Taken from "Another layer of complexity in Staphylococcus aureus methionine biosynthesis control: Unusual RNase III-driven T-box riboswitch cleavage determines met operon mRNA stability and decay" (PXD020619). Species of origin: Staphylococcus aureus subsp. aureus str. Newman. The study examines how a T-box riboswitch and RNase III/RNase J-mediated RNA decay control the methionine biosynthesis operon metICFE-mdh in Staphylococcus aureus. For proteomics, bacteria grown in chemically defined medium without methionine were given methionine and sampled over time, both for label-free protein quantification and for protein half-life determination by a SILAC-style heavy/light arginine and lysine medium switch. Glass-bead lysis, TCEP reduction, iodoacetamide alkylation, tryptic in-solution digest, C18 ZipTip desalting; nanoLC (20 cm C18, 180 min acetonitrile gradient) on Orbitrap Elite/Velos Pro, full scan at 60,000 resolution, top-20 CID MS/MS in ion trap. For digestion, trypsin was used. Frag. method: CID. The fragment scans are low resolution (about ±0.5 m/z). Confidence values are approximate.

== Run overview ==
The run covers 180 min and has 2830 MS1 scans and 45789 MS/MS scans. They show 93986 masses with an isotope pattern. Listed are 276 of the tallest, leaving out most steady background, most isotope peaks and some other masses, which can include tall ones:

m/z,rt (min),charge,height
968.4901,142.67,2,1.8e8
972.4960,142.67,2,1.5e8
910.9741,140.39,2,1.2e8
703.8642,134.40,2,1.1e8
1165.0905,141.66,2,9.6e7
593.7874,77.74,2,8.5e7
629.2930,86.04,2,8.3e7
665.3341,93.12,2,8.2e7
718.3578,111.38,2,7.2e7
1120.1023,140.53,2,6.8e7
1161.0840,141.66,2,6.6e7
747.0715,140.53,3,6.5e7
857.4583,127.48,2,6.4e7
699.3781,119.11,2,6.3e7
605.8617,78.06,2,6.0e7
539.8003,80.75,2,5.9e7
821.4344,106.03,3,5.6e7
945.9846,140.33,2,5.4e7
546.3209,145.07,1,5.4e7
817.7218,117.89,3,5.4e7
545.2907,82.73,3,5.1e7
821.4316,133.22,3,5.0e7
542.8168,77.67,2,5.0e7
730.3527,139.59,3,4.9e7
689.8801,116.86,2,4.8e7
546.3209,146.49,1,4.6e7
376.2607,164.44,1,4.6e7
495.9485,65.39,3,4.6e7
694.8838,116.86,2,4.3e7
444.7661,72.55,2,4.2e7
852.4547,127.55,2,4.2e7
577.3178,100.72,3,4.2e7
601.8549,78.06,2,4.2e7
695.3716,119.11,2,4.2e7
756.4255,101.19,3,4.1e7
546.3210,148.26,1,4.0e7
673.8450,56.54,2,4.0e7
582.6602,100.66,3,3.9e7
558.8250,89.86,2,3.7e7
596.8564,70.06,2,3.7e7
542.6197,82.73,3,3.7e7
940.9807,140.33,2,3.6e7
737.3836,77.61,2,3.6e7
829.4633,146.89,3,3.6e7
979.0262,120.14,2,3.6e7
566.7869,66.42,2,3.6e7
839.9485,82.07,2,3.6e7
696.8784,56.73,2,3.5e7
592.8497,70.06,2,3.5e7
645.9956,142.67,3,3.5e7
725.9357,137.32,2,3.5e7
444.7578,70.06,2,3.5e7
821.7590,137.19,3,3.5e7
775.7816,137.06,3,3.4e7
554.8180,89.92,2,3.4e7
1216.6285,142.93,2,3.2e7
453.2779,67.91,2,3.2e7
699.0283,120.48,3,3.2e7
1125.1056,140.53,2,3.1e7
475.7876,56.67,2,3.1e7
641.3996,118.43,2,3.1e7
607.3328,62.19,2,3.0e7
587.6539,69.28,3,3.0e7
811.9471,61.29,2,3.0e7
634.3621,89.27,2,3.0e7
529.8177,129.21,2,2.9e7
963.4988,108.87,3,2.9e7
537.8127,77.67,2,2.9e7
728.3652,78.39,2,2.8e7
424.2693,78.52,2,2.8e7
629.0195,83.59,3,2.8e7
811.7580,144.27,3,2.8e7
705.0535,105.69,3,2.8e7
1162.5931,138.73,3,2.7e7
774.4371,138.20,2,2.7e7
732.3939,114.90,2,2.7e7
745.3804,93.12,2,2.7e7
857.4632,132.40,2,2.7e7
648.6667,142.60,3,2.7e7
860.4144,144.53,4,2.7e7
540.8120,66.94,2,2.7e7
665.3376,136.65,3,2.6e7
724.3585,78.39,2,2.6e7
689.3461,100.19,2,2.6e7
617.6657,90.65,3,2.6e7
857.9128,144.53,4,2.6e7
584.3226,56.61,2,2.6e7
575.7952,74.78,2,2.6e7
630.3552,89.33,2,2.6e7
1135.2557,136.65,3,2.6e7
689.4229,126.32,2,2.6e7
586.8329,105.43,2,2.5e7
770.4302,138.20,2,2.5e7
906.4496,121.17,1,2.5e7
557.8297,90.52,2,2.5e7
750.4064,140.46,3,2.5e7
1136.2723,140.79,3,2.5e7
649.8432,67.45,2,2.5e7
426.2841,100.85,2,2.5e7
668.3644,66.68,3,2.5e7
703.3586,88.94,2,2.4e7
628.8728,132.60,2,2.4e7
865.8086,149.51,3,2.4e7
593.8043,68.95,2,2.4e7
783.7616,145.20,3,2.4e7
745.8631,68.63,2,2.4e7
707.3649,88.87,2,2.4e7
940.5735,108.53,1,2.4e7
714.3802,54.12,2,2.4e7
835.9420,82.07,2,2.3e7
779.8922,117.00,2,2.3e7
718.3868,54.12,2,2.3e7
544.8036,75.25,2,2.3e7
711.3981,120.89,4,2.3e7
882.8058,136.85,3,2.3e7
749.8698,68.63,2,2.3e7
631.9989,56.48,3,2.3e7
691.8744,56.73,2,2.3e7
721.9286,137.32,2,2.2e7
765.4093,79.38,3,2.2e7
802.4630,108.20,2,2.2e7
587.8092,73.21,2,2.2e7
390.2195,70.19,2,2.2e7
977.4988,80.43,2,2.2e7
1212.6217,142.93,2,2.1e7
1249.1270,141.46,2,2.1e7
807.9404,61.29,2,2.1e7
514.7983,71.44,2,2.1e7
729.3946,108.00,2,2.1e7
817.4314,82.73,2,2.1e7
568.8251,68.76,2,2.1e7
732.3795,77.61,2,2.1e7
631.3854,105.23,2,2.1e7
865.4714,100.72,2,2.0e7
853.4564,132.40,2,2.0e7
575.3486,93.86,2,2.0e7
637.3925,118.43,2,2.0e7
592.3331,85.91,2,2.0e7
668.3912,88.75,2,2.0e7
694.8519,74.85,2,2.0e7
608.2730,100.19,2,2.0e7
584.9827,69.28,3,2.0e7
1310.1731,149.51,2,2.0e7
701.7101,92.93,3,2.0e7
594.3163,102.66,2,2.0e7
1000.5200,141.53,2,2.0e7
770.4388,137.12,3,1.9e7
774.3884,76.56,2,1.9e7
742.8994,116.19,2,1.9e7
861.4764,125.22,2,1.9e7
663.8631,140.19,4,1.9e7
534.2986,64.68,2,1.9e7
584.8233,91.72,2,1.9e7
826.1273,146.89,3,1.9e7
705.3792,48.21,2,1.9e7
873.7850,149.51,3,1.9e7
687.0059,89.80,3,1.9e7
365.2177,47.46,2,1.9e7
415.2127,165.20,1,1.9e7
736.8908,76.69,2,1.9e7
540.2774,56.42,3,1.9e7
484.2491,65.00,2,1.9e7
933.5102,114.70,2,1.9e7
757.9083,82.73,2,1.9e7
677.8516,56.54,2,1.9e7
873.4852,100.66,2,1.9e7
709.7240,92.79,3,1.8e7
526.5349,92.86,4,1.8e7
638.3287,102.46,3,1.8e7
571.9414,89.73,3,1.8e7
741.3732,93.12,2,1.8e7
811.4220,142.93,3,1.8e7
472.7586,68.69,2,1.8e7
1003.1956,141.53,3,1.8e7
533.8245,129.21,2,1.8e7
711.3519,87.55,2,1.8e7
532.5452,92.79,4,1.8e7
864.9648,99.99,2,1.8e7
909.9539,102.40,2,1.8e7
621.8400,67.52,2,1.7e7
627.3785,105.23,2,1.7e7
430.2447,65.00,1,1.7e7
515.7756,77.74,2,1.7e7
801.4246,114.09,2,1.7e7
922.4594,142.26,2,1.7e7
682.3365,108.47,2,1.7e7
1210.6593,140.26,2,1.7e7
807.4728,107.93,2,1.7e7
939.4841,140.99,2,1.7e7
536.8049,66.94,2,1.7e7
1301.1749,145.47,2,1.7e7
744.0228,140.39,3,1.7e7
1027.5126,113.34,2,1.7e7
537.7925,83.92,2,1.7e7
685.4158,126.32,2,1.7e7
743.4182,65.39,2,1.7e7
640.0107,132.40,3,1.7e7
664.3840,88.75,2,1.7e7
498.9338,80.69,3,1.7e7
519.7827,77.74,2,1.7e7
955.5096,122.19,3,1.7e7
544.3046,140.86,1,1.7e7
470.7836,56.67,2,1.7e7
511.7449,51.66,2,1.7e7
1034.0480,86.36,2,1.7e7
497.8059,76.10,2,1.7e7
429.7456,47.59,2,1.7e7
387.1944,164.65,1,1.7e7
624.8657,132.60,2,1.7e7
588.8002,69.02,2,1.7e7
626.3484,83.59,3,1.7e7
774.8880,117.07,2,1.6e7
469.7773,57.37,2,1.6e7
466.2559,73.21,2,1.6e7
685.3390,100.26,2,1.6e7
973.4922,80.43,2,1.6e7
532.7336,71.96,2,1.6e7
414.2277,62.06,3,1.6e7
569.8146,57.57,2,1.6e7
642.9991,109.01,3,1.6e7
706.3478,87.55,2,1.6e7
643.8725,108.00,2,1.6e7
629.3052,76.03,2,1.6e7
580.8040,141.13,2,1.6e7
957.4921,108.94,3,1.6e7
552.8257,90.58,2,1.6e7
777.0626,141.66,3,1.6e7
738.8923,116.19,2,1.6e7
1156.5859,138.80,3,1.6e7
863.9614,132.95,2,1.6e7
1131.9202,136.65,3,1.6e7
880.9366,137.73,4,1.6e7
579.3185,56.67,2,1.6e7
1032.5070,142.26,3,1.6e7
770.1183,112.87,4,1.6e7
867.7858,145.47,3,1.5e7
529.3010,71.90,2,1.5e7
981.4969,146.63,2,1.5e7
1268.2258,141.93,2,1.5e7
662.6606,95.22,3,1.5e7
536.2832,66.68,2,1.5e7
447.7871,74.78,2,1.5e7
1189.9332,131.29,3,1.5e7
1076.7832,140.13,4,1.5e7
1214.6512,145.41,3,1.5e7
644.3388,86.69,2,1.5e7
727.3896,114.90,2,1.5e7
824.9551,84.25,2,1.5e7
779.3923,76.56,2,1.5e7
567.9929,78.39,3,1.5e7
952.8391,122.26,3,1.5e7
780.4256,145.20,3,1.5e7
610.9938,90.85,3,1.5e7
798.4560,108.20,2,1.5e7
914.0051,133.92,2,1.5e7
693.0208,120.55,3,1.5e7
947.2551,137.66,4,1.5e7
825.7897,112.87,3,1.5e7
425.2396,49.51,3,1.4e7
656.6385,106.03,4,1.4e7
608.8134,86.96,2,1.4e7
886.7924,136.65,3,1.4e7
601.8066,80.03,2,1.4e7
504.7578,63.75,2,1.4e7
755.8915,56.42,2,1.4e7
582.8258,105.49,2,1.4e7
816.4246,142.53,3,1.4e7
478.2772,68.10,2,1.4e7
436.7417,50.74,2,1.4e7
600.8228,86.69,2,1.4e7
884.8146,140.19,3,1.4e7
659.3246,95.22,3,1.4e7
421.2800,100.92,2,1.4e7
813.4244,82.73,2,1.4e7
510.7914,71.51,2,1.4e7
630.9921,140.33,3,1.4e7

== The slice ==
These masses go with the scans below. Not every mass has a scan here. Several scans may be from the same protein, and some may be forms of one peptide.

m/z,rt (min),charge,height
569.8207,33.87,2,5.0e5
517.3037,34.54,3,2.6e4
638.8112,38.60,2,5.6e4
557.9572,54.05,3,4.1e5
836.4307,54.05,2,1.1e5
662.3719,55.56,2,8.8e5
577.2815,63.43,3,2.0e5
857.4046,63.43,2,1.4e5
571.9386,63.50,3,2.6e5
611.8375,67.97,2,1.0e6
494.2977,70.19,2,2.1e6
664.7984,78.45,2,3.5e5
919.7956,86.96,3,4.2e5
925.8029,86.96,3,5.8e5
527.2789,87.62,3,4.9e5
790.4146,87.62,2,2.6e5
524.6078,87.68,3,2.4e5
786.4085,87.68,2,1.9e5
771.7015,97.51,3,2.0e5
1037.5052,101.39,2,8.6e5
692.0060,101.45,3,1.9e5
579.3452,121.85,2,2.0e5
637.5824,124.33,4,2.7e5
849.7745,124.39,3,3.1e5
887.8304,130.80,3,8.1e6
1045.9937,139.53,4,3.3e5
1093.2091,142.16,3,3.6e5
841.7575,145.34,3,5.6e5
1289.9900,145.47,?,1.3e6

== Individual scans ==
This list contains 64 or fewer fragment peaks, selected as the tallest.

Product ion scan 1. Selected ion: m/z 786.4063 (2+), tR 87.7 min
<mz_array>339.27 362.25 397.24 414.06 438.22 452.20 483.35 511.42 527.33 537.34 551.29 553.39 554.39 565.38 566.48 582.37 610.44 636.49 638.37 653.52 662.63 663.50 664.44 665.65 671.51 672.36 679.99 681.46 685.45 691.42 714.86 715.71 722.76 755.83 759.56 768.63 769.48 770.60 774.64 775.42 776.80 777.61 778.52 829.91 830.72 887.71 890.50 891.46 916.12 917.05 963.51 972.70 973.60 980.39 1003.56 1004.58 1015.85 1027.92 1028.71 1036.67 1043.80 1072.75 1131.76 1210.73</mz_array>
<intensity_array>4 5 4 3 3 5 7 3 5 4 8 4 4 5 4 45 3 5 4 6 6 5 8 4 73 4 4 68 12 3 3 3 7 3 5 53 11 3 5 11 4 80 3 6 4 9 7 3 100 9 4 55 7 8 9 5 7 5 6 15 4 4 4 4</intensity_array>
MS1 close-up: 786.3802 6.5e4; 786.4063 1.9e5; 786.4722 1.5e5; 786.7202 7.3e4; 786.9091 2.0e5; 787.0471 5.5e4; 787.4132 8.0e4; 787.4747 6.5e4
Proposed peptide: ETPLQLDHYLSQK (prob. 0.95)
Fragment annotation:
| m/z | ion |
|---|---|
| 362.25 | y3 |
| 638.37 | y5 |
| 775.42 | y6 |
| 890.50 | y7 |
| 1003.56 | y8 |
| 1131.76 | y9 |
| 671.51 | y11(2+) |
| 1210.73 | b10 |
| 551.29 | b5-18 |
| 664.44 | b6-18 |
| 777.61 | parent-18(2+) |
| 891.46 | y7 iso1 |
| 1004.58 | y8 iso1 |

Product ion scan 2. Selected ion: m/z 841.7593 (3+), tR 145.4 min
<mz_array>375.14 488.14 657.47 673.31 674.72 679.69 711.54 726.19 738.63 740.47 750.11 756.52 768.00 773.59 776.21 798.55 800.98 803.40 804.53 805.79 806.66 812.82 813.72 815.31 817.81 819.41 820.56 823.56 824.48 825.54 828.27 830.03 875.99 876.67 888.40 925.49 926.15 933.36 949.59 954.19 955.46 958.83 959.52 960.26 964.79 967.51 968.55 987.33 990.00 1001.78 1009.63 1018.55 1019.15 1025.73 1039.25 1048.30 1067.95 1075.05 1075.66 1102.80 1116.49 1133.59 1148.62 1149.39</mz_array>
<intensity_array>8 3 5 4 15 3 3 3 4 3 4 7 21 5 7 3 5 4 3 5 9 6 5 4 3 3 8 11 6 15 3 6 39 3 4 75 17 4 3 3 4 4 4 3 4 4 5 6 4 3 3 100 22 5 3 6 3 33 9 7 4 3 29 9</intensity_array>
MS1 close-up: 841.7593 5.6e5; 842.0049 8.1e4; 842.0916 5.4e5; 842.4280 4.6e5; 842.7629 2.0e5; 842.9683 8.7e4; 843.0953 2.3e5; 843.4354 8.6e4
Proposed peptide: LNFLWVTDWPLLEYDEDAKR (prob. 0.90)
Fragment annotation:
| m/z | ion |
|---|---|
| 674.72 | y11(2+) |
| 768.00 | y12(2+) |
| 825.54 | y13(2+) |
| 875.99 | y14(2+) |
| 925.49 | y15(2+) |
| 1018.55 | y16(2+) |
| 1075.05 | y17(2+) |
| 1148.62 | y18(2+) |
| 375.14 | b3 |
| 488.14 | b4 |

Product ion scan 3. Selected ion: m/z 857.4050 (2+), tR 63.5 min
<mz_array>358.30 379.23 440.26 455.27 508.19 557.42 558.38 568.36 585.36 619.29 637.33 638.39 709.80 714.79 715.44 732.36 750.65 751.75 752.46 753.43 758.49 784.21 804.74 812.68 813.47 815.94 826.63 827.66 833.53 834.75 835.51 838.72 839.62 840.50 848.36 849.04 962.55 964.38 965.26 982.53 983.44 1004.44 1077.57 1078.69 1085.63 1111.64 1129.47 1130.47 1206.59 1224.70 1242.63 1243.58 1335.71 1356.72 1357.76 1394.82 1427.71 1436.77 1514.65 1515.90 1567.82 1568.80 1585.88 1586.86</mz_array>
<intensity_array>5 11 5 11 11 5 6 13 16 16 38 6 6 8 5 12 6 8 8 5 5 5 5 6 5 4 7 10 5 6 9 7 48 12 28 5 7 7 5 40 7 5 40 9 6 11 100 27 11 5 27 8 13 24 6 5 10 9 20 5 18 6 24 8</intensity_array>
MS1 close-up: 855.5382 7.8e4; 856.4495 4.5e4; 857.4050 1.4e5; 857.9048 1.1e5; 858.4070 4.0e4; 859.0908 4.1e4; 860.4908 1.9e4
Proposed peptide: KASANIFETDEETMK (prob. 0.99)
Fragment annotation:
| m/z | ion |
|---|---|
| 379.23 | y3 |
| 508.19 | y4 |
| 637.33 | y5 |
| 752.46 | y6 |
| 982.53 | y8 |
| 1129.47 | y9 |
| 1242.63 | y10 |
| 1356.72 | y11 |
| 1427.71 | y12 |
| 1514.65 | y13 |
| 1585.88 | y14 |
| 358.30 | b4 |
| 585.36 | b6 |
| 732.36 | b7 |
| 962.55 | b9 |
| 1077.57 | b10 |
| 1206.59 | b11 |
| 1335.71 | b12 |
| 1436.77 | b13 |
| 1567.82 | b14 |
| 619.29 | y5-18 |
| 835.51 | y7-18 |
| 964.38 | y8-18 |
| 1111.64 | y9-18 |
| 1224.70 | y10-18 |
| 455.27 | b5-17 |
| 568.36 | b6-17 |
| 715.44 | b7-17 |
| 557.42 | a6 |
| 833.53 | a8 |
| 848.36 | parent-18(2+) |
| 638.39 | y5 iso1 |
| 965.26 | y8-18 iso1 |
| 983.44 | y8 iso1 |
| 1078.69 | b10 iso1 |
| 1130.47 | y9 iso1 |
| 1243.58 | y10 iso1 |
| 1357.76 | y11 iso1 |
| 1586.86 | y14 iso1 |

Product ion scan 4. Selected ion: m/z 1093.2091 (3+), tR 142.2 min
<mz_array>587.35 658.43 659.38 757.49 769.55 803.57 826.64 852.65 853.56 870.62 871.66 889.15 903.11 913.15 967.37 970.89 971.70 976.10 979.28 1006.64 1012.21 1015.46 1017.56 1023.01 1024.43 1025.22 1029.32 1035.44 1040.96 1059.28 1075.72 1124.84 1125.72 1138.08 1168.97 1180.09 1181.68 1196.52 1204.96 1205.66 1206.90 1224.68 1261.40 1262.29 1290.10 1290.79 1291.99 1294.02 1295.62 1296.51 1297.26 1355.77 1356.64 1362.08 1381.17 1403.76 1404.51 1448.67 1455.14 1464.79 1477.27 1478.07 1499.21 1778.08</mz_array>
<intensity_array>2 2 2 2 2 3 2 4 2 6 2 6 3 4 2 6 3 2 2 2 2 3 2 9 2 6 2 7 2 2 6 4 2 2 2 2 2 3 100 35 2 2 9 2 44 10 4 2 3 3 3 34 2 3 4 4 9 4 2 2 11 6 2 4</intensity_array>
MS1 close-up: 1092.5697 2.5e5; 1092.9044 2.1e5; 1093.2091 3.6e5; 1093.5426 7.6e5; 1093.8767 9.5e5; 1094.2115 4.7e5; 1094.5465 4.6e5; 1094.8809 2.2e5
Proposed peptide: VLIGWMGLPEIEYPTDNEGWAHC(+57.02)LTIPR(+10.01) (prob. 0.90)
Fragment annotation:
| m/z | ion |
|---|---|
| 889.15 | y15(2+) |
| 1204.96 | y20(2+) |
| 803.57 | y20(3+) |
| 1261.40 | y21(2+) |
| 1290.10 | y22(2+) |
| 757.49 | b7 |
| 870.62 | b8 |
| 871.66 | b8 iso1 |

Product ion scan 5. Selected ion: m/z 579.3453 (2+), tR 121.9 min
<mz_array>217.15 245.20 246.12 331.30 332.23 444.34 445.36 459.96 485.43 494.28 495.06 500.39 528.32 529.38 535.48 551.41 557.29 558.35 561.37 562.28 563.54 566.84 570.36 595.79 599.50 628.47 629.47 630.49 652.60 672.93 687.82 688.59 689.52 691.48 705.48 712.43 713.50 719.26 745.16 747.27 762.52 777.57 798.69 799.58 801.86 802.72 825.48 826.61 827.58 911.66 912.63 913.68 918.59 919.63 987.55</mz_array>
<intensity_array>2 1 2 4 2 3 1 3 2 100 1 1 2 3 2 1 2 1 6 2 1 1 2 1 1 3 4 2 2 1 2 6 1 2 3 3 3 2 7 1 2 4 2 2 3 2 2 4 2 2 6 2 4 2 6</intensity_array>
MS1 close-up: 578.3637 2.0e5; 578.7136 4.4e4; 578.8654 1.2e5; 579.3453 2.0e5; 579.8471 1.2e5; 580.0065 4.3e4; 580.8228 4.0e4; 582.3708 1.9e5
Proposed peptide: GIPIFTFINK(+8.01) (prob. 0.95)
Fragment annotation:
| m/z | ion |
|---|---|
| 529.38 | y4 |
| 777.57 | y6 |
| 987.55 | y8 |
| 494.28 | y8(2+) |
| 528.32 | b5 |
| 629.47 | b6 |
| 570.36 | parent-18(2+) |
| 630.49 | b6 iso1 |

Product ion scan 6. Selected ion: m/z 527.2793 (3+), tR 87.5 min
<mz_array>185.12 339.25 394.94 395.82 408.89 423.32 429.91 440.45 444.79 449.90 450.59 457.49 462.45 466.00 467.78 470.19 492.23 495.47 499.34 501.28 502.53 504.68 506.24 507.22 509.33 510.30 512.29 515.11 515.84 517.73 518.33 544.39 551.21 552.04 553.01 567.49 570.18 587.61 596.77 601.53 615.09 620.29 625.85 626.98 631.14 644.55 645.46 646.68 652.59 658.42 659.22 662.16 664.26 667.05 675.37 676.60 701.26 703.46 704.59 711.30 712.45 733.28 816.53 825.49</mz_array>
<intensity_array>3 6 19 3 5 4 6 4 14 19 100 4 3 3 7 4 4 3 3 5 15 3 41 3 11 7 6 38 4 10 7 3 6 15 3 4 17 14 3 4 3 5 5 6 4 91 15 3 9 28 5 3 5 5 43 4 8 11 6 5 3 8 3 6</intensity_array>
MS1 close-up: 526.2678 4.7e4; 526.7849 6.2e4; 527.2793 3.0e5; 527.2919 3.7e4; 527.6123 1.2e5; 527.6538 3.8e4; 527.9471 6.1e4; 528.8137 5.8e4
Proposed peptide: ETPLQLDHYLSQK(+8.01) (prob. 0.99)
Fragment annotation:
| m/z | ion |
|---|---|
| 449.90 | y7(2+) |
| 506.24 | y8(2+) |
| 570.18 | y9(2+) |
| 626.98 | y10(2+) |
| 675.37 | y11(2+) |
| 450.59 | y11(3+) |
| 444.79 | y11-18(3+) |

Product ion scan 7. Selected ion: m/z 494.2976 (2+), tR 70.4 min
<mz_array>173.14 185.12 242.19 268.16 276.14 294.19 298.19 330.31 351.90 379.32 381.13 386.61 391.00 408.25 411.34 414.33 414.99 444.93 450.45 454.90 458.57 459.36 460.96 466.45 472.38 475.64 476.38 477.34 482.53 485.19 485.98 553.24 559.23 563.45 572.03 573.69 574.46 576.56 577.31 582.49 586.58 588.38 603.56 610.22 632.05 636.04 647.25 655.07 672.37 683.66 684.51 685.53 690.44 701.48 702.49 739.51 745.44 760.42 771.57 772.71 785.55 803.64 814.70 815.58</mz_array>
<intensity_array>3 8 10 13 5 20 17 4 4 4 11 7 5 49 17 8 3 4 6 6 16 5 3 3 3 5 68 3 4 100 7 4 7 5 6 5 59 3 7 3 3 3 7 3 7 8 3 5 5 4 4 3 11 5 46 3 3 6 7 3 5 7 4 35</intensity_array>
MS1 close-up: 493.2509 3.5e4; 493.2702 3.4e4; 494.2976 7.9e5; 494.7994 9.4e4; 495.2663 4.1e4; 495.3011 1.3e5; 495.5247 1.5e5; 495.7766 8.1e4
Proposed peptide: ATLQYIIR(+10.01) (prob. 0.99)
Fragment annotation:
| m/z | ion |
|---|---|
| 185.12 | y1 |
| 298.19 | y2 |
| 411.34 | y3 |
| 574.46 | y4 |
| 702.49 | y5 |
| 815.58 | y6 |
| 408.25 | y6(2+) |
| 173.14 | b2 |
| 414.33 | b4 |
| 577.31 | b5 |
| 690.44 | b6 |
| 803.64 | b7 |
| 268.16 | b3-18 |
| 672.37 | b6-18 |
| 785.55 | b7-18 |
| 485.19 | parent-18(2+) |

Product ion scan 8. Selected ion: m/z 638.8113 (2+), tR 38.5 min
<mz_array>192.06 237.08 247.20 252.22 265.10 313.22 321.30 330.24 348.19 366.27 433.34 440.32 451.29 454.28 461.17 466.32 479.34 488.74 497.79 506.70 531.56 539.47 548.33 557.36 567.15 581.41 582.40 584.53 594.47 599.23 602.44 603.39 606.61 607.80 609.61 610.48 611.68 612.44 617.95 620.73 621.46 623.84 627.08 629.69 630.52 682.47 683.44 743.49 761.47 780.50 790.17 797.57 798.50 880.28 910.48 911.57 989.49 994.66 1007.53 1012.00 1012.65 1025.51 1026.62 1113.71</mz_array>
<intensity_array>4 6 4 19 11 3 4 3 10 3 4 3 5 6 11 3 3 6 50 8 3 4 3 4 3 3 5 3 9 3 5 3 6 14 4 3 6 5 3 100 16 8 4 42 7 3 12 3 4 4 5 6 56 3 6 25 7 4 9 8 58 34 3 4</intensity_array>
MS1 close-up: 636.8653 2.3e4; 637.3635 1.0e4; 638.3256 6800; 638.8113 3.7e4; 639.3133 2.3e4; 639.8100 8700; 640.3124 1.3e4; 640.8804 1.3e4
Proposed peptide: YTTIDTQSDPK(+8.01) (prob. 0.99)
Fragment annotation:
| m/z | ion |
|---|---|
| 252.22 | y2 |
| 454.28 | y4 |
| 582.40 | y5 |
| 683.44 | y6 |
| 798.50 | y7 |
| 911.57 | y8 |
| 1012.65 | y9 |
| 1113.71 | y10 |
| 557.36 | y10(2+) |
| 265.10 | b2 |
| 366.27 | b3 |
| 479.34 | b4 |
| 594.47 | b5 |
| 910.48 | b8 |
| 1025.51 | b9 |
| 780.50 | y7-18 |
| 994.66 | y9-18 |
| 497.79 | y9-18(2+) |
| 247.20 | b2-18 |
| 348.19 | b3-18 |
| 461.17 | b4-18 |
| 1007.53 | b9-18 |
| 451.29 | a4 |
| 629.69 | parent-18(2+) |
| 1026.62 | b9 iso1 |

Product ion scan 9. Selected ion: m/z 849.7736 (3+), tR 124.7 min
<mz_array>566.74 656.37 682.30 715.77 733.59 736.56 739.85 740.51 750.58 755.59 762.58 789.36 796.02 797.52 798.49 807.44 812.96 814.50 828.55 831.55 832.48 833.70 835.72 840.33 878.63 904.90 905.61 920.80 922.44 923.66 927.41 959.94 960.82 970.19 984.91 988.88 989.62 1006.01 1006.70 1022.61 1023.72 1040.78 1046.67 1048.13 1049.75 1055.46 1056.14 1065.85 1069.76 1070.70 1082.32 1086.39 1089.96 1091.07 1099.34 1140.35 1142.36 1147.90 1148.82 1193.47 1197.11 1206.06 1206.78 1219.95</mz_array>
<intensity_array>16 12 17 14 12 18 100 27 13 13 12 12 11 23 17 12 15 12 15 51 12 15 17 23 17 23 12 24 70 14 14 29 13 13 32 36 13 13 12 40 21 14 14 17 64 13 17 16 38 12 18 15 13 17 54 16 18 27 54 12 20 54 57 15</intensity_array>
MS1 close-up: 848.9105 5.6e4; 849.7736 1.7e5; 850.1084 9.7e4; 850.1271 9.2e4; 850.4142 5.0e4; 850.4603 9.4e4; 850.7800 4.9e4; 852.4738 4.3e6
Proposed peptide: K(+8.01)DVVEEVFDDR(+10.01)DEVDLSTALVK(+8.01) (prob. 0.99)
Fragment annotation:
| m/z | ion |
|---|---|
| 739.85 | y7 |
| 920.80 | y16(2+) |
| 984.91 | y17(2+) |
| 1049.75 | y18(2+) |
| 1099.34 | y19(2+) |
| 1148.82 | y20(2+) |
| 1206.06 | y21(2+) |
| 1069.76 | b9 |
| 1147.90 | b20(2+) |
| 1070.70 | b9 iso1 |

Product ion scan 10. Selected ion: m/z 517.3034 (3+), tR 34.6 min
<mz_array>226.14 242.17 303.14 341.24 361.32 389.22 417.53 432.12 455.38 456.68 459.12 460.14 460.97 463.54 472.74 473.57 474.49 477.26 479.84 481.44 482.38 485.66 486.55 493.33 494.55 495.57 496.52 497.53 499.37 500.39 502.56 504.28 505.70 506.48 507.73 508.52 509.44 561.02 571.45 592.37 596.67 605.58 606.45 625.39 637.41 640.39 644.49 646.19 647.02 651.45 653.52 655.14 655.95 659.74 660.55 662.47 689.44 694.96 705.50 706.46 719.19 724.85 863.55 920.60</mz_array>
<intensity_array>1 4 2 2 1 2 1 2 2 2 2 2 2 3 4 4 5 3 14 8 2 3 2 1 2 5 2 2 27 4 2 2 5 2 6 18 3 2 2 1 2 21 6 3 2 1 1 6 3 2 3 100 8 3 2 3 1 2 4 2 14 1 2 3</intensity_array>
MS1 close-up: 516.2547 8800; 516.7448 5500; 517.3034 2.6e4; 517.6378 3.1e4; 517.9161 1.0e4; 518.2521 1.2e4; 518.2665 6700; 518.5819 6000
Proposed peptide: IKVYVNKVEQTTK (prob. 0.99)
Fragment annotation:
| m/z | ion |
|---|---|
| 477.26 | y4 |
| 705.50 | y6 |
| 474.49 | y8(2+) |
| 605.58 | y10(2+) |
| 655.14 | y11(2+) |
| 719.19 | y12(2+) |
| 479.84 | y12(3+) |
| 242.17 | b2 |
| 706.46 | y6 iso1 |

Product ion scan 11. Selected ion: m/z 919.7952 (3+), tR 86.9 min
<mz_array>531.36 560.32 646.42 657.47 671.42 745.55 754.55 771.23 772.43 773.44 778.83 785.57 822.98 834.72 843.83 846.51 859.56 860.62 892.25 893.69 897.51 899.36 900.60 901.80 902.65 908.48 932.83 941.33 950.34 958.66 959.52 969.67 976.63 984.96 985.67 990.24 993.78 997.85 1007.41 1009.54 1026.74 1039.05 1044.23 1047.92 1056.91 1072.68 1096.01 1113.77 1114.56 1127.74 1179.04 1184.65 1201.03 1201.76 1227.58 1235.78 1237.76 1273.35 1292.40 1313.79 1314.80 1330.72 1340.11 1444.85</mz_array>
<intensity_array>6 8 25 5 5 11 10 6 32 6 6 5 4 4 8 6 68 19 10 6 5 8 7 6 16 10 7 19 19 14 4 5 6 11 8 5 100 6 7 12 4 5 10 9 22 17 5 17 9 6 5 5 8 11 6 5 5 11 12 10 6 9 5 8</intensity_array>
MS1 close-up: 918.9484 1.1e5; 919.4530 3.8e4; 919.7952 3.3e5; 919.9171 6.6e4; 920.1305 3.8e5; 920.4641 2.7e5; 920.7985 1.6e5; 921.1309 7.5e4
Proposed peptide: VINKSETPPFSINEENVNVDENIR (prob. 0.99)
Fragment annotation:
| m/z | ion |
|---|---|
| 531.36 | y4 |
| 646.42 | y5 |
| 745.55 | y6 |
| 859.56 | y7 |
| 958.66 | y8 |
| 1072.68 | y9 |
| 1201.76 | y10 |
| 1330.72 | y11 |
| 1444.85 | y12 |
| 822.98 | y14(2+) |
| 993.78 | y17(2+) |
| 1044.23 | y18(2+) |
| 1273.35 | y22(2+) |
| 671.42 | b6 |
| 772.43 | b7 |
| 1113.77 | b10 |
| 1313.79 | b12 |
| 657.47 | b12(2+) |
| 843.83 | b15(2+) |
| 950.34 | b17(2+) |
| 1056.91 | b19(2+) |
| 1235.78 | b22(2+) |
| 1292.40 | b23(2+) |
| 1184.65 | y10-17 |
| 754.55 | b7-18 |
| 941.33 | b17-18(2+) |
| 773.44 | b7 iso1 |
| 860.62 | y7 iso1 |
| 959.52 | y8 iso1 |
| 1314.80 | b12 iso1 |

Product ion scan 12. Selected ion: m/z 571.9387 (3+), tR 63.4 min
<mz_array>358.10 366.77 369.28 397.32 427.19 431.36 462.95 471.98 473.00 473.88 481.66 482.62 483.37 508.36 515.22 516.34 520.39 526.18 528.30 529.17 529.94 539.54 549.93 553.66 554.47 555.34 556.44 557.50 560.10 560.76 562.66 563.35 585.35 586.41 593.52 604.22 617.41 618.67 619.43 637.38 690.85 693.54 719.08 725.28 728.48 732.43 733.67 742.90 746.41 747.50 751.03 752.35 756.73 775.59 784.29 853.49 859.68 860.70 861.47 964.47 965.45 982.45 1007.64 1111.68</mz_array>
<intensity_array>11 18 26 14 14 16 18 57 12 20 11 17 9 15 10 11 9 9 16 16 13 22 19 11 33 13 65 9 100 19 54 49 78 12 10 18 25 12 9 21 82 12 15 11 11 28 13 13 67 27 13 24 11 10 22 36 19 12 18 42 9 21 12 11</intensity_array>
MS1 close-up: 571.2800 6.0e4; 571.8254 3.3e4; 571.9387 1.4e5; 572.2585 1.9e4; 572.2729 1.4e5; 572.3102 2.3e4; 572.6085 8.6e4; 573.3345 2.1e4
The same neutral mass as scan 3, in a different charge state and at about the same time. Recurring here: scan 3's b6, b7, y4, y5, y6 and y8.
Proposed peptide: KASANIFETDEETMK (prob. 0.99)
Fragment annotation:
| m/z | ion |
|---|---|
| 508.36 | y4 |
| 637.38 | y5 |
| 752.35 | y6 |
| 853.49 | y7 |
| 427.19 | y7(2+) |
| 982.45 | y8 |
| 585.35 | b6 |
| 732.43 | b7 |
| 366.77 | b7(2+) |
| 861.47 | b8 |
| 431.36 | b8(2+) |
| 539.54 | b10(2+) |
| 719.08 | b13(2+) |
| 556.44 | y9-18(2+) |
| 784.29 | b14(2+) or y14-18(2+) |
| 586.41 | b6 iso1 |

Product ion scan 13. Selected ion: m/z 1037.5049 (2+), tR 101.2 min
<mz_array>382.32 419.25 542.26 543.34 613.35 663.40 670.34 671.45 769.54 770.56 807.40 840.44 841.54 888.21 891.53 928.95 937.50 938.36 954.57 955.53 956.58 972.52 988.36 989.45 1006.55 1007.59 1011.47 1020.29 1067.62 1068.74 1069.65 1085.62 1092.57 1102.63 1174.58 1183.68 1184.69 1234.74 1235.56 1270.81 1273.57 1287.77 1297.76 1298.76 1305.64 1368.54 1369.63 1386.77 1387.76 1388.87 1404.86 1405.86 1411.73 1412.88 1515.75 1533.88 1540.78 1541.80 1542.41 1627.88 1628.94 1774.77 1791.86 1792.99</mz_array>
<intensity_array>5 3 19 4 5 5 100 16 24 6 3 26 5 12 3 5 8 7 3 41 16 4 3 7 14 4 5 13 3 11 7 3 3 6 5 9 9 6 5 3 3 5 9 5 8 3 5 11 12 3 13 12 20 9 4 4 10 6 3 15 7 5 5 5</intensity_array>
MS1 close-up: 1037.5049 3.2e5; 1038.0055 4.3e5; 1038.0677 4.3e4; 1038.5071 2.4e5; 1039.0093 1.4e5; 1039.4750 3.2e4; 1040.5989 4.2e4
Proposed peptide: ISVFSENNDIDAVGAC(+57.02)VGAK(+8.01) (prob. 0.99)
Fragment annotation:
| m/z | ion |
|---|---|
| 382.32 | y4 |
| 542.26 | y5 |
| 613.35 | y6 |
| 670.34 | y7 |
| 769.54 | y8 |
| 840.44 | y9 |
| 955.53 | y10 |
| 1068.74 | y11 |
| 1183.68 | y12 |
| 1297.76 | y13 |
| 1411.73 | y14 |
| 1540.78 | y15 |
| 1627.88 | y16 |
| 888.21 | y17(2+) |
| 663.40 | b6 |
| 891.53 | b8 |
| 1006.55 | b9 |
| 1234.74 | b11 |
| 1305.64 | b12 |
| 1404.86 | b13 |
| 1791.86 | b17 |
| 988.36 | b9-18 |
| 989.45 | b9-17 |
| 1102.63 | b10-17 |
| 1287.77 | b12-18 |
| 1386.77 | b13-18 |
| 1387.76 | b13-17 |
| 1515.75 | b15-17 |
| 419.25 | a4 |
| 543.34 | y5 iso1 |
| 671.45 | y7 iso1 |
| 770.56 | y8 iso1 |
| 841.54 | y9 iso1 |
| 956.58 | y10 iso1 |
| 1007.59 | b9 iso1 |
| 1069.65 | y11 iso1 |
| 1235.56 | b11 iso1 |
| 1298.76 | y13 iso1 |
| 1388.87 | b13-17 iso1 |
| 1405.86 | b13 iso1 |
| 1412.88 | y14 iso1 |
| 1541.80 | y15 iso1 |
| 1628.94 | y16 iso1 |
| 1792.99 | b17 iso1 |

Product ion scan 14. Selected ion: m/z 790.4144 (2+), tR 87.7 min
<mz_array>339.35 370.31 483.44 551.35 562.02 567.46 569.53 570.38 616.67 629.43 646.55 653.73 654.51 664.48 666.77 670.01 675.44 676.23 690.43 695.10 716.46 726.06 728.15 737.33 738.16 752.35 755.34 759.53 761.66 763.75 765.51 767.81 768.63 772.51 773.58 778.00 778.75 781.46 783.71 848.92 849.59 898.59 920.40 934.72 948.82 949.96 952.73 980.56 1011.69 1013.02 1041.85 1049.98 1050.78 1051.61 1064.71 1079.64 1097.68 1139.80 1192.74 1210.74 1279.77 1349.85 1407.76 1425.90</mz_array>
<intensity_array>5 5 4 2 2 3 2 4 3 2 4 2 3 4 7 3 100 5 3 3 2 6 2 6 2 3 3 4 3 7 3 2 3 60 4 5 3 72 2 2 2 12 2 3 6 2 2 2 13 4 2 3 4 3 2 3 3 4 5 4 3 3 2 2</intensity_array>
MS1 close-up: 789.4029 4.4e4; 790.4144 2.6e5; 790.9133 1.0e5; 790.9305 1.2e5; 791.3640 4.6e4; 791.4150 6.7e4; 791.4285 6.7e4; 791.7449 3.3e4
Against scan 1, this peptide measures about 8.02 Da heavier. The peaks in common include scan 1's b10. Shifted by that mass: that scan's y3 to 370.31, y5 to 646.55, y7 to 898.59, y8 to 1011.69, y9 to 1139.80.
Proposed peptide: ETPLQLDHYLSQK(+8.01) (prob. 0.99)
Fragment annotation:
| m/z | ion |
|---|---|
| 370.31 | y3 |
| 483.44 | y4 |
| 646.55 | y5 |
| 898.59 | y7 |
| 1011.69 | y8 |
| 1139.80 | y9 |
| 570.38 | y9(2+) |
| 1349.85 | y11 |
| 675.44 | y11(2+) |
| 726.06 | y12(2+) |
| 569.53 | b5 |
| 934.72 | b8 |
| 1097.68 | b9 |
| 1210.74 | b10 |
| 1425.90 | b12 |
| 629.43 | y5-17 |
| 765.51 | y6-18 |
| 551.35 | b5-18 |
| 664.48 | b6-18 |
| 1079.64 | b9-18 |
| 1192.74 | b10-18 |
| 1279.77 | b11-18 |
| 1407.76 | b12-18 |
| 654.51 | a6 |
| 781.46 | parent-18(2+) |

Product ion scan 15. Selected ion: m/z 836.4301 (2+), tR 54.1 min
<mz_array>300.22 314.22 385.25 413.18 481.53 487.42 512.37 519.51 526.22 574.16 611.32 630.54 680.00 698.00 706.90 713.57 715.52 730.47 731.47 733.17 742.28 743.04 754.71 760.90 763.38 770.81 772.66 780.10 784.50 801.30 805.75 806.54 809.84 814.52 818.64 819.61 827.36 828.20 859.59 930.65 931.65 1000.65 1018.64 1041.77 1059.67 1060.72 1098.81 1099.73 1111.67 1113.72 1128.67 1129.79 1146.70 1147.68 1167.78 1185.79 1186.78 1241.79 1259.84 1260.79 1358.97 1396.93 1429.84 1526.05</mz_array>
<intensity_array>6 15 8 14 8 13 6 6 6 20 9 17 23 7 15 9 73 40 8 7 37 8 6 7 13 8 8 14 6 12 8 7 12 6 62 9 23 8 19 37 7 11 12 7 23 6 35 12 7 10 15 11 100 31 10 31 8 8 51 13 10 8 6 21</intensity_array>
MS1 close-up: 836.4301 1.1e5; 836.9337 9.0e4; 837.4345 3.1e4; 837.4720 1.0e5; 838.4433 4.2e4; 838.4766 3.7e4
Proposed peptide: IEAVLSEAERSPNEK (prob. 0.99)
Fragment annotation:
| m/z | ion |
|---|---|
| 487.42 | y4 |
| 730.47 | y6 |
| 859.59 | y7 |
| 930.65 | y8 |
| 1059.67 | y9 |
| 1146.70 | y10 |
| 1259.84 | y11 |
| 630.54 | y11(2+) |
| 1358.97 | y12 |
| 680.00 | y12(2+) |
| 1429.84 | y13 |
| 715.52 | y13(2+) |
| 780.10 | y14(2+) |
| 314.22 | b3 |
| 413.18 | b4 |
| 742.28 | b7 |
| 1098.81 | b10 |
| 1185.79 | b11 |
| 1396.93 | b13 |
| 1526.05 | b14 |
| 713.57 | y6-17 |
| 1041.77 | y9-18 |
| 1128.67 | y10-18 |
| 1241.79 | y11-18 |
| 1167.78 | b11-18 |
| 385.25 | a4 |
| 574.16 | y10(2+) or y5 |
| 827.36 | parent-18(2+) |
| 731.47 | y6 iso1 |
| 931.65 | y8 iso1 |
| 1060.72 | y9 iso1 |
| 1099.73 | b10 iso1 |
| 1129.79 | y10-18 iso1 |
| 1147.68 | y10 iso1 |
| 1186.78 | b11 iso1 |
| 1260.79 | y11 iso1 |

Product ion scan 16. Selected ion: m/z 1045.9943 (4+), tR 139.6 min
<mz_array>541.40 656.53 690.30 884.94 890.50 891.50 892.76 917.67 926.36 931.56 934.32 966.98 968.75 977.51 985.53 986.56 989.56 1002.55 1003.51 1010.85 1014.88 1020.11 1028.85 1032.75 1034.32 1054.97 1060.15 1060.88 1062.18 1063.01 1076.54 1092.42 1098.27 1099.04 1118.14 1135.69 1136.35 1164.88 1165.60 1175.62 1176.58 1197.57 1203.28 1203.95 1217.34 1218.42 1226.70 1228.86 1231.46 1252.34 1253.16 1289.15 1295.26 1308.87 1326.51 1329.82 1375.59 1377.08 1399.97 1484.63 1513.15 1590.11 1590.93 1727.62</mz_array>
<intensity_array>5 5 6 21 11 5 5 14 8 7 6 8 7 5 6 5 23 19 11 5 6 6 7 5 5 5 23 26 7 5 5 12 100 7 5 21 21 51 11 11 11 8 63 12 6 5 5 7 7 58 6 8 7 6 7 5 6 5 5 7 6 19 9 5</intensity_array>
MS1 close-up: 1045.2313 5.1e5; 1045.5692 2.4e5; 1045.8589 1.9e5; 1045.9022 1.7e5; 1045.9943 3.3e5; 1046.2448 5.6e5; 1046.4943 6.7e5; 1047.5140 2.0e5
Proposed peptide: LGEQFDSLLPDSEVPER(+10.01)TEGYEGFYHLMNFEGTVEK(+8.01) (prob. 0.90)
Fragment annotation:
| m/z | ion |
|---|---|
| 541.40 | y5 |
| 931.56 | y8 |
| 1175.62 | y10 |
| 1375.59 | y23(2+) |
| 917.67 | y23(3+) |
| 989.56 | y25(3+) |
| 1590.11 | y27(2+) |
| 1060.15 | y27(3+) |
| 1098.27 | y28(3+) |
| 1135.69 | y29(3+) |
| 1164.88 | y30(3+) |
| 1203.28 | y31(3+) |
| 690.30 | b6 |
| 890.50 | b8 |
| 985.53 | b9-18 |
| 1197.57 | b11-18 |
| 891.50 | b8 iso1 |

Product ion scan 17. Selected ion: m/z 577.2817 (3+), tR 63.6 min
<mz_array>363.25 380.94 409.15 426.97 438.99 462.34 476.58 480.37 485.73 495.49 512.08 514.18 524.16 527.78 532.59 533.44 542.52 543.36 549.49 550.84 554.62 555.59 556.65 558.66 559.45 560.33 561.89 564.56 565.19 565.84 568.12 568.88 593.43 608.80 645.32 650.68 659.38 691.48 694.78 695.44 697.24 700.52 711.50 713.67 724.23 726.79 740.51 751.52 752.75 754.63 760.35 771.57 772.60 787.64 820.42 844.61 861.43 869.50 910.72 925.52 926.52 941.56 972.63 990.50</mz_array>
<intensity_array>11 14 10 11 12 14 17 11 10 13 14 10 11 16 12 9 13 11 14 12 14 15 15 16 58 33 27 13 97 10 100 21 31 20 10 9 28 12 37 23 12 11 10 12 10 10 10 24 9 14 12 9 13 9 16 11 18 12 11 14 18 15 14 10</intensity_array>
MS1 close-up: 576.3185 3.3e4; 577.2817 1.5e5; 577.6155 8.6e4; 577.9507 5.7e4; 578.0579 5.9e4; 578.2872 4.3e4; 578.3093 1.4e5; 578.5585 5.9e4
Proposed peptide: K(+8.01)ASANIFETDEETMK(+8.01) (prob. 0.60)
Fragment annotation:
| m/z | ion |
|---|---|
| 645.32 | y5 |
| 760.35 | y6 |
| 861.43 | y7 |
| 990.50 | y8 |
| 480.37 | b5 |
| 593.43 | b6 |
| 740.51 | b7 |
| 869.50 | b8 |
| 485.73 | b9(2+) |

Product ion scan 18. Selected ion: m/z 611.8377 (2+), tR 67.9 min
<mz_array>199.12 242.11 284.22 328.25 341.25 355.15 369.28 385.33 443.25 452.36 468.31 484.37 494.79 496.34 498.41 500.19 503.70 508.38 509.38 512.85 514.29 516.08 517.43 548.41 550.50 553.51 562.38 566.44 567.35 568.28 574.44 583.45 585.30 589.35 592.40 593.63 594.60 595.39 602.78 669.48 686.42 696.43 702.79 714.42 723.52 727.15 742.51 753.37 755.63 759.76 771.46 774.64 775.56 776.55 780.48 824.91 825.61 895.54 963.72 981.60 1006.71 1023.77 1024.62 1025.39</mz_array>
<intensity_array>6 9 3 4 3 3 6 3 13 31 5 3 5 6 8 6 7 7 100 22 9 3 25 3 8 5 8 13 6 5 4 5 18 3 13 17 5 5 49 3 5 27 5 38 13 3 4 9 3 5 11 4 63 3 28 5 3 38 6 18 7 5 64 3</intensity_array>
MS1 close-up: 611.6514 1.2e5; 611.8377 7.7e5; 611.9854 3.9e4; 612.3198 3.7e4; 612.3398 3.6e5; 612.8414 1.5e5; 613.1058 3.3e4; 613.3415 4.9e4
Proposed peptide: VVEDGLTGPIGR(+10.01) (prob. 0.99)
Fragment annotation:
| m/z | ion |
|---|---|
| 242.11 | y2 |
| 355.15 | y3 |
| 452.36 | y4 |
| 509.38 | y5 |
| 723.52 | y7 |
| 780.48 | y8 |
| 895.54 | y9 |
| 1024.62 | y10 |
| 512.85 | y10(2+) |
| 562.38 | y11(2+) |
| 199.12 | b2 |
| 328.25 | b3 |
| 443.25 | b4 |
| 500.19 | b5 |
| 714.42 | b7 |
| 771.46 | b8 |
| 981.60 | b10 |
| 592.40 | y6-18 |
| 595.39 | b6-18 |
| 696.43 | b7-18 |
| 753.37 | b8-18 |
| 686.42 | a7 |
| 602.78 | parent-18(2+) |

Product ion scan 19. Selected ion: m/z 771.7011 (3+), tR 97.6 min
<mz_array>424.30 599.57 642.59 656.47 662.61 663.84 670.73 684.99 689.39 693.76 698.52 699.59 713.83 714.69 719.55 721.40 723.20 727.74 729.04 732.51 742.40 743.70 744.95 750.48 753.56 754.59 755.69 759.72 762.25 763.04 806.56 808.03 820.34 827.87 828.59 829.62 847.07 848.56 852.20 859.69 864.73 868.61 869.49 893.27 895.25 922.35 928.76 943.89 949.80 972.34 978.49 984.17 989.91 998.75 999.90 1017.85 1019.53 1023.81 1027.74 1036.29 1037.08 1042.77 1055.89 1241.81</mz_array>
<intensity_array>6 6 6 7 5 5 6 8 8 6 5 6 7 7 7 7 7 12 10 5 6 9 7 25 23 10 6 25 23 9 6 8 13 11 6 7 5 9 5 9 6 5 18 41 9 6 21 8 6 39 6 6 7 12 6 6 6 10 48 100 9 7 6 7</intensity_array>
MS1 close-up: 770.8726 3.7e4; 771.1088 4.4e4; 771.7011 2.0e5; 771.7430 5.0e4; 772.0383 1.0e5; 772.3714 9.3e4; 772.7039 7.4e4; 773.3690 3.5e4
Proposed peptide: SETPPFSINEENVNVDENIR(+10.01) (prob. 0.80)
Fragment annotation:
| m/z | ion |
|---|---|
| 656.47 | y5 |
| 869.49 | y7 |
| 670.73 | y11(2+) |
| 727.74 | y12(2+) |
| 827.87 | y14(2+) |
| 998.75 | y17(2+) |
| 820.34 | b15-18(2+) |

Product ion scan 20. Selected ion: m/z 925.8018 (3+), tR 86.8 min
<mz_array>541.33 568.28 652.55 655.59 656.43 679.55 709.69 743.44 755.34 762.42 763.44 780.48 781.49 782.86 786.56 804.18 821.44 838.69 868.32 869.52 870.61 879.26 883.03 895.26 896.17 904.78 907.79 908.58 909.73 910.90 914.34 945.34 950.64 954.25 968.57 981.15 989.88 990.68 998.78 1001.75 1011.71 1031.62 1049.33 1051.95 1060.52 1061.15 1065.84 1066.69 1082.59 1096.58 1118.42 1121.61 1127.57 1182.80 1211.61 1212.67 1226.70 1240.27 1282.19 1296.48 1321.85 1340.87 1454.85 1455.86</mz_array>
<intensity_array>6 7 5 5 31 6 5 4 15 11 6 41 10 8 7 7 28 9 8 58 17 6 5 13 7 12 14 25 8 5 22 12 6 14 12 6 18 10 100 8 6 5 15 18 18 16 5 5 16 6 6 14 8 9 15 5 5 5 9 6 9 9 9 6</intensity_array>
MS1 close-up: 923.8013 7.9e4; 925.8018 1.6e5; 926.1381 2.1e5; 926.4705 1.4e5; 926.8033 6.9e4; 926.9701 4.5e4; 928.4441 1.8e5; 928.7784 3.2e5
Proposed peptide: VINK(+8.01)SETPPFSINEENVNVDENIR(+10.01) (prob. 0.99)
Fragment annotation:
| m/z | ion |
|---|---|
| 541.33 | y4 |
| 656.43 | y5 |
| 755.34 | y6 |
| 869.52 | y7 |
| 968.57 | y8 |
| 1082.59 | y9 |
| 1211.61 | y10 |
| 1454.85 | y12 |
| 998.78 | y17(2+) |
| 1049.33 | y18(2+) |
| 1282.19 | y22(2+) |
| 679.55 | b6 |
| 780.48 | b7 |
| 1121.61 | b10 |
| 1321.85 | b12 |
| 782.86 | b14(2+) |
| 904.78 | b16(2+) |
| 954.25 | b17(2+) |
| 1060.52 | b19(2+) |
| 1182.80 | b21(2+) |
| 762.42 | b7-18 |
| 652.55 | b12-18(2+) |
| 838.69 | b15-18(2+) |
| 781.49 | b7 iso1 |
| 870.61 | y7 iso1 |
| 1212.67 | y10 iso1 |
| 1455.86 | y12 iso1 |

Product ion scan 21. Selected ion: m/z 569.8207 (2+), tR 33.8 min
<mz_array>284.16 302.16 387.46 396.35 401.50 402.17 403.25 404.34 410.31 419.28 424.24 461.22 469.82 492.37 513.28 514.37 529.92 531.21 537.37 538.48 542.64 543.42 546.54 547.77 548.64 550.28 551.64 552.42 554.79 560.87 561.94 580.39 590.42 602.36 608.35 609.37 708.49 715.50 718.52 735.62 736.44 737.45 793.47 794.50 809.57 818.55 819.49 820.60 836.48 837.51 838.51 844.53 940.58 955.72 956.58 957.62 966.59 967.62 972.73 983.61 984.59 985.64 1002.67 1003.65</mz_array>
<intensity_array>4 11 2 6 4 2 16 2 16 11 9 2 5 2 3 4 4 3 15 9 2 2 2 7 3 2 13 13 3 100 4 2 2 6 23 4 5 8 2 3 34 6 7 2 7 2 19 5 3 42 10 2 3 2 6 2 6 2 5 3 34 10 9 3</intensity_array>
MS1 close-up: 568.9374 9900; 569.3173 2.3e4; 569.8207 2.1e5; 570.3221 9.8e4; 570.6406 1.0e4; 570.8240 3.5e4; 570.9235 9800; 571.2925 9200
Proposed peptide: R(+10.01)QELAQTFK(+8.01) (prob. 0.99)
Fragment annotation:
| m/z | ion |
|---|---|
| 302.16 | y2 |
| 403.25 | y3 |
| 602.36 | y5 |
| 715.50 | y6 |
| 844.53 | y7 |
| 424.24 | b3 |
| 537.37 | b4 |
| 608.35 | b5 |
| 736.44 | b6 |
| 837.51 | b7 |
| 419.28 | b7(2+) |
| 984.59 | b8 |
| 513.28 | y4-18 |
| 514.37 | y4-17 |
| 590.42 | b5-18 |
| 819.49 | b7-18 |
| 966.59 | b8-18 |
| 580.39 | a5 |
| 956.58 | a8 |
| 560.87 | parent-18(2+) |
| 404.34 | y3 iso1 |
| 609.37 | b5 iso1 |
| 737.45 | b6 iso1 |
| 820.60 | b7-18 iso1 |
| 838.51 | b7 iso1 |
| 985.64 | b8 iso1 |

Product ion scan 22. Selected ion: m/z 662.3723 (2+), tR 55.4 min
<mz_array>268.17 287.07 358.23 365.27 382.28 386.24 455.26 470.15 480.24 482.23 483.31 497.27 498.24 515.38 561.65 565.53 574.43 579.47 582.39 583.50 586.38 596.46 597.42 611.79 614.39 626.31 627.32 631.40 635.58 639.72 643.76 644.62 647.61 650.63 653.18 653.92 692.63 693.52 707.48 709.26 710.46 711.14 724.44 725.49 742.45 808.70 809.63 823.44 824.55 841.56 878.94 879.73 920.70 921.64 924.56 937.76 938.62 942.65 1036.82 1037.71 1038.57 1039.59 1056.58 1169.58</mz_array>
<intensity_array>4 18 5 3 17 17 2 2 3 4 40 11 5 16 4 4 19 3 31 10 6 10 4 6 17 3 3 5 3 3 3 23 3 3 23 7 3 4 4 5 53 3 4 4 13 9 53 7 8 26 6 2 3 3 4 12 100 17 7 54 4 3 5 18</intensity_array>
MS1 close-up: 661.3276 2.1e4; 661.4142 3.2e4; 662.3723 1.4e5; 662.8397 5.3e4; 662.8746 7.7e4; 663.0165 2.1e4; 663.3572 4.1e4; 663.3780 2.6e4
Proposed peptide: TGQVEVQVTNIK(+8.01) (prob. 0.99)
Fragment annotation:
| m/z | ion |
|---|---|
| 268.17 | y2 |
| 382.28 | y3 |
| 483.31 | y4 |
| 582.39 | y5 |
| 710.46 | y6 |
| 809.63 | y7 |
| 938.62 | y8 |
| 1037.71 | y9 |
| 287.07 | b3 |
| 386.24 | b4 |
| 515.38 | b5 |
| 614.39 | b6 |
| 742.45 | b7 |
| 841.56 | b8 |
| 942.65 | b9 |
| 1056.58 | b10 |
| 1169.58 | b11 |
| 365.27 | y3-17 |
| 693.52 | y6-17 |
| 920.70 | y8-18 |
| 574.43 | y10-18(2+) |
| 497.27 | b5-18 |
| 596.46 | b6-18 |
| 724.44 | b7-18 |
| 823.44 | b8-18 |
| 824.55 | b8-17 |
| 924.56 | b9-18 |
| 358.23 | a4 |
| 586.38 | a6 |
| 583.50 | y5 iso1 |

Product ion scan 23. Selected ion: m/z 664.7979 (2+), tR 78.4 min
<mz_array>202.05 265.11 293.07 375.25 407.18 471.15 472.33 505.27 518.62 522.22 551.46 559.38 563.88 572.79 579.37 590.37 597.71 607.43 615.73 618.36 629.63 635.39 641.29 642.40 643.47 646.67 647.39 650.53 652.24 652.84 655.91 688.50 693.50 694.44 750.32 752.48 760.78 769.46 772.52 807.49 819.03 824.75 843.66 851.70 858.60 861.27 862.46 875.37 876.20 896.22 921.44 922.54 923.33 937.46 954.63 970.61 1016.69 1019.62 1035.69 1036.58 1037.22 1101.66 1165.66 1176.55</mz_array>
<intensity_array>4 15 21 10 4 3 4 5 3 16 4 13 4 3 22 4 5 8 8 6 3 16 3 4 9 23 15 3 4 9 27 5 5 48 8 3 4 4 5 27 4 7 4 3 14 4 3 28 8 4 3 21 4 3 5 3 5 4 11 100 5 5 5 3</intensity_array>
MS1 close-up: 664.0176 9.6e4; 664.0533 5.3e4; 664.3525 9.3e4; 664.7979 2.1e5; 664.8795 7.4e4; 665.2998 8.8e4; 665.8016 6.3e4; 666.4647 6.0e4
Proposed peptide: YENDIDGFGYK(+8.01) (prob. 0.99)
Fragment annotation:
| m/z | ion |
|---|---|
| 375.25 | y3 |
| 579.37 | y5 |
| 694.44 | y6 |
| 807.49 | y7 |
| 922.54 | y8 |
| 1036.58 | y9 |
| 1165.66 | y10 |
| 293.07 | b2 |
| 407.18 | b3 |
| 522.22 | b4 |
| 635.39 | b5 |
| 750.32 | b6 |
| 1019.62 | y9-17 |
| 505.27 | b4-17 |
| 618.36 | b5-17 |
| 937.46 | b8-17 |
| 265.11 | a2 |
| 655.91 | parent-18(2+) |

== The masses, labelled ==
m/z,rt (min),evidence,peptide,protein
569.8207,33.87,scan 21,R(+10.01)QELAQTFK(+8.01),aspS
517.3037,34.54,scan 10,IKVYVNKVEQTTK,nusA
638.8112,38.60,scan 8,YTTIDTQSDPK(+8.01),pepT
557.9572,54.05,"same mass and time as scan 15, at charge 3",IEAVLSEAERSPNEK,nusA
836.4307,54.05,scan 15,IEAVLSEAERSPNEK,nusA
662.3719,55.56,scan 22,TGQVEVQVTNIK(+8.01),aspS
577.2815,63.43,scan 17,K(+8.01)ASANIFETDEETMK(+8.01) (uncertain),"Hit-family protein involved in cell-cycle regulation (A0A0H3K8Y9), if the peptide is right"
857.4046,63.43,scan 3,KASANIFETDEETMK,Hit-family protein involved in cell-cycle regulation (A0A0H3K8Y9)
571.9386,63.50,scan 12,KASANIFETDEETMK,Hit-family protein involved in cell-cycle regulation (A0A0H3K8Y9)
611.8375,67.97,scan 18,VVEDGLTGPIGR(+10.01),aspS
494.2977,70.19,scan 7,ATLQYIIR(+10.01),pepT
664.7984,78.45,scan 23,YENDIDGFGYK(+8.01),Hit-family protein involved in cell-cycle regulation (A0A0H3K8Y9)
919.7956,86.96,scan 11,VINKSETPPFSINEENVNVDENIR,aspS
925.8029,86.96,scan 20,VINK(+8.01)SETPPFSINEENVNVDENIR(+10.01),aspS
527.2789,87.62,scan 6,ETPLQLDHYLSQK(+8.01),ilvA
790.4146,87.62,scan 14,ETPLQLDHYLSQK(+8.01),ilvA
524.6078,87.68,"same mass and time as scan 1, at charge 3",ETPLQLDHYLSQK,ilvA
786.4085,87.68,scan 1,ETPLQLDHYLSQK,ilvA
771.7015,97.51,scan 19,SETPPFSINEENVNVDENIR(+10.01) (uncertain),"aspS, if the peptide is right"
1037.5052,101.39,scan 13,ISVFSENNDIDAVGAC(+57.02)VGAK(+8.01),nusA
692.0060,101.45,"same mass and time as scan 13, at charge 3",ISVFSENNDIDAVGAC(+57.02)VGAK(+8.01),nusA
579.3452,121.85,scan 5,GIPIFTFINK(+8.01),prfC
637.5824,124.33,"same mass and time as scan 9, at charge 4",K(+8.01)DVVEEVFDDR(+10.01)DEVDLSTALVK(+8.01),nusA
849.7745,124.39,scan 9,K(+8.01)DVVEEVFDDR(+10.01)DEVDLSTALVK(+8.01),nusA
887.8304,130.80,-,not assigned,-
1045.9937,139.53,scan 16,LGEQFDSLLPDSEVPER(+10.01)TEGYEGFYHLMNFEGTVEK(+8.01),pepT
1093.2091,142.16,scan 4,VLIGWMGLPEIEYPTDNEGWAHC(+57.02)LTIPR(+10.01),scrB
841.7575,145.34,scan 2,LNFLWVTDWPLLEYDEDAKR,aspS
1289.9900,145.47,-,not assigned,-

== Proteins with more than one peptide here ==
- Scans 2, 11, 18, 20, 21 and 22: 5 peptides of Aspartate--tRNA ligase (aspS, A6QHH2). These scans cover residues 92-127, 137-145, 361-372 and 427-446 of its 588 residues. Scan 19 may belong here too.
- Scans 3, 12 and 23: 2 peptides of Hit-family protein involved in cell-cycle regulation (NWMN_1729, A0A0H3K8Y9). These scans cover residues 45-59 and 106-116 of its 140 residues. Scan 17 may belong here too.
- Scans 7, 8 and 16: 3 peptides of Peptidase T (pepT, A6QF52). These scans cover residues 12-22 and 238-281 of its 408 residues.
- Scans 9, 10, 13 and 15: 4 peptides of Transcription termination/antitermination protein NusA (nusA, A0A0H3K8E2). These scans cover residues 63-84, 158-172, 179-191 and 236-255 of its 391 residues.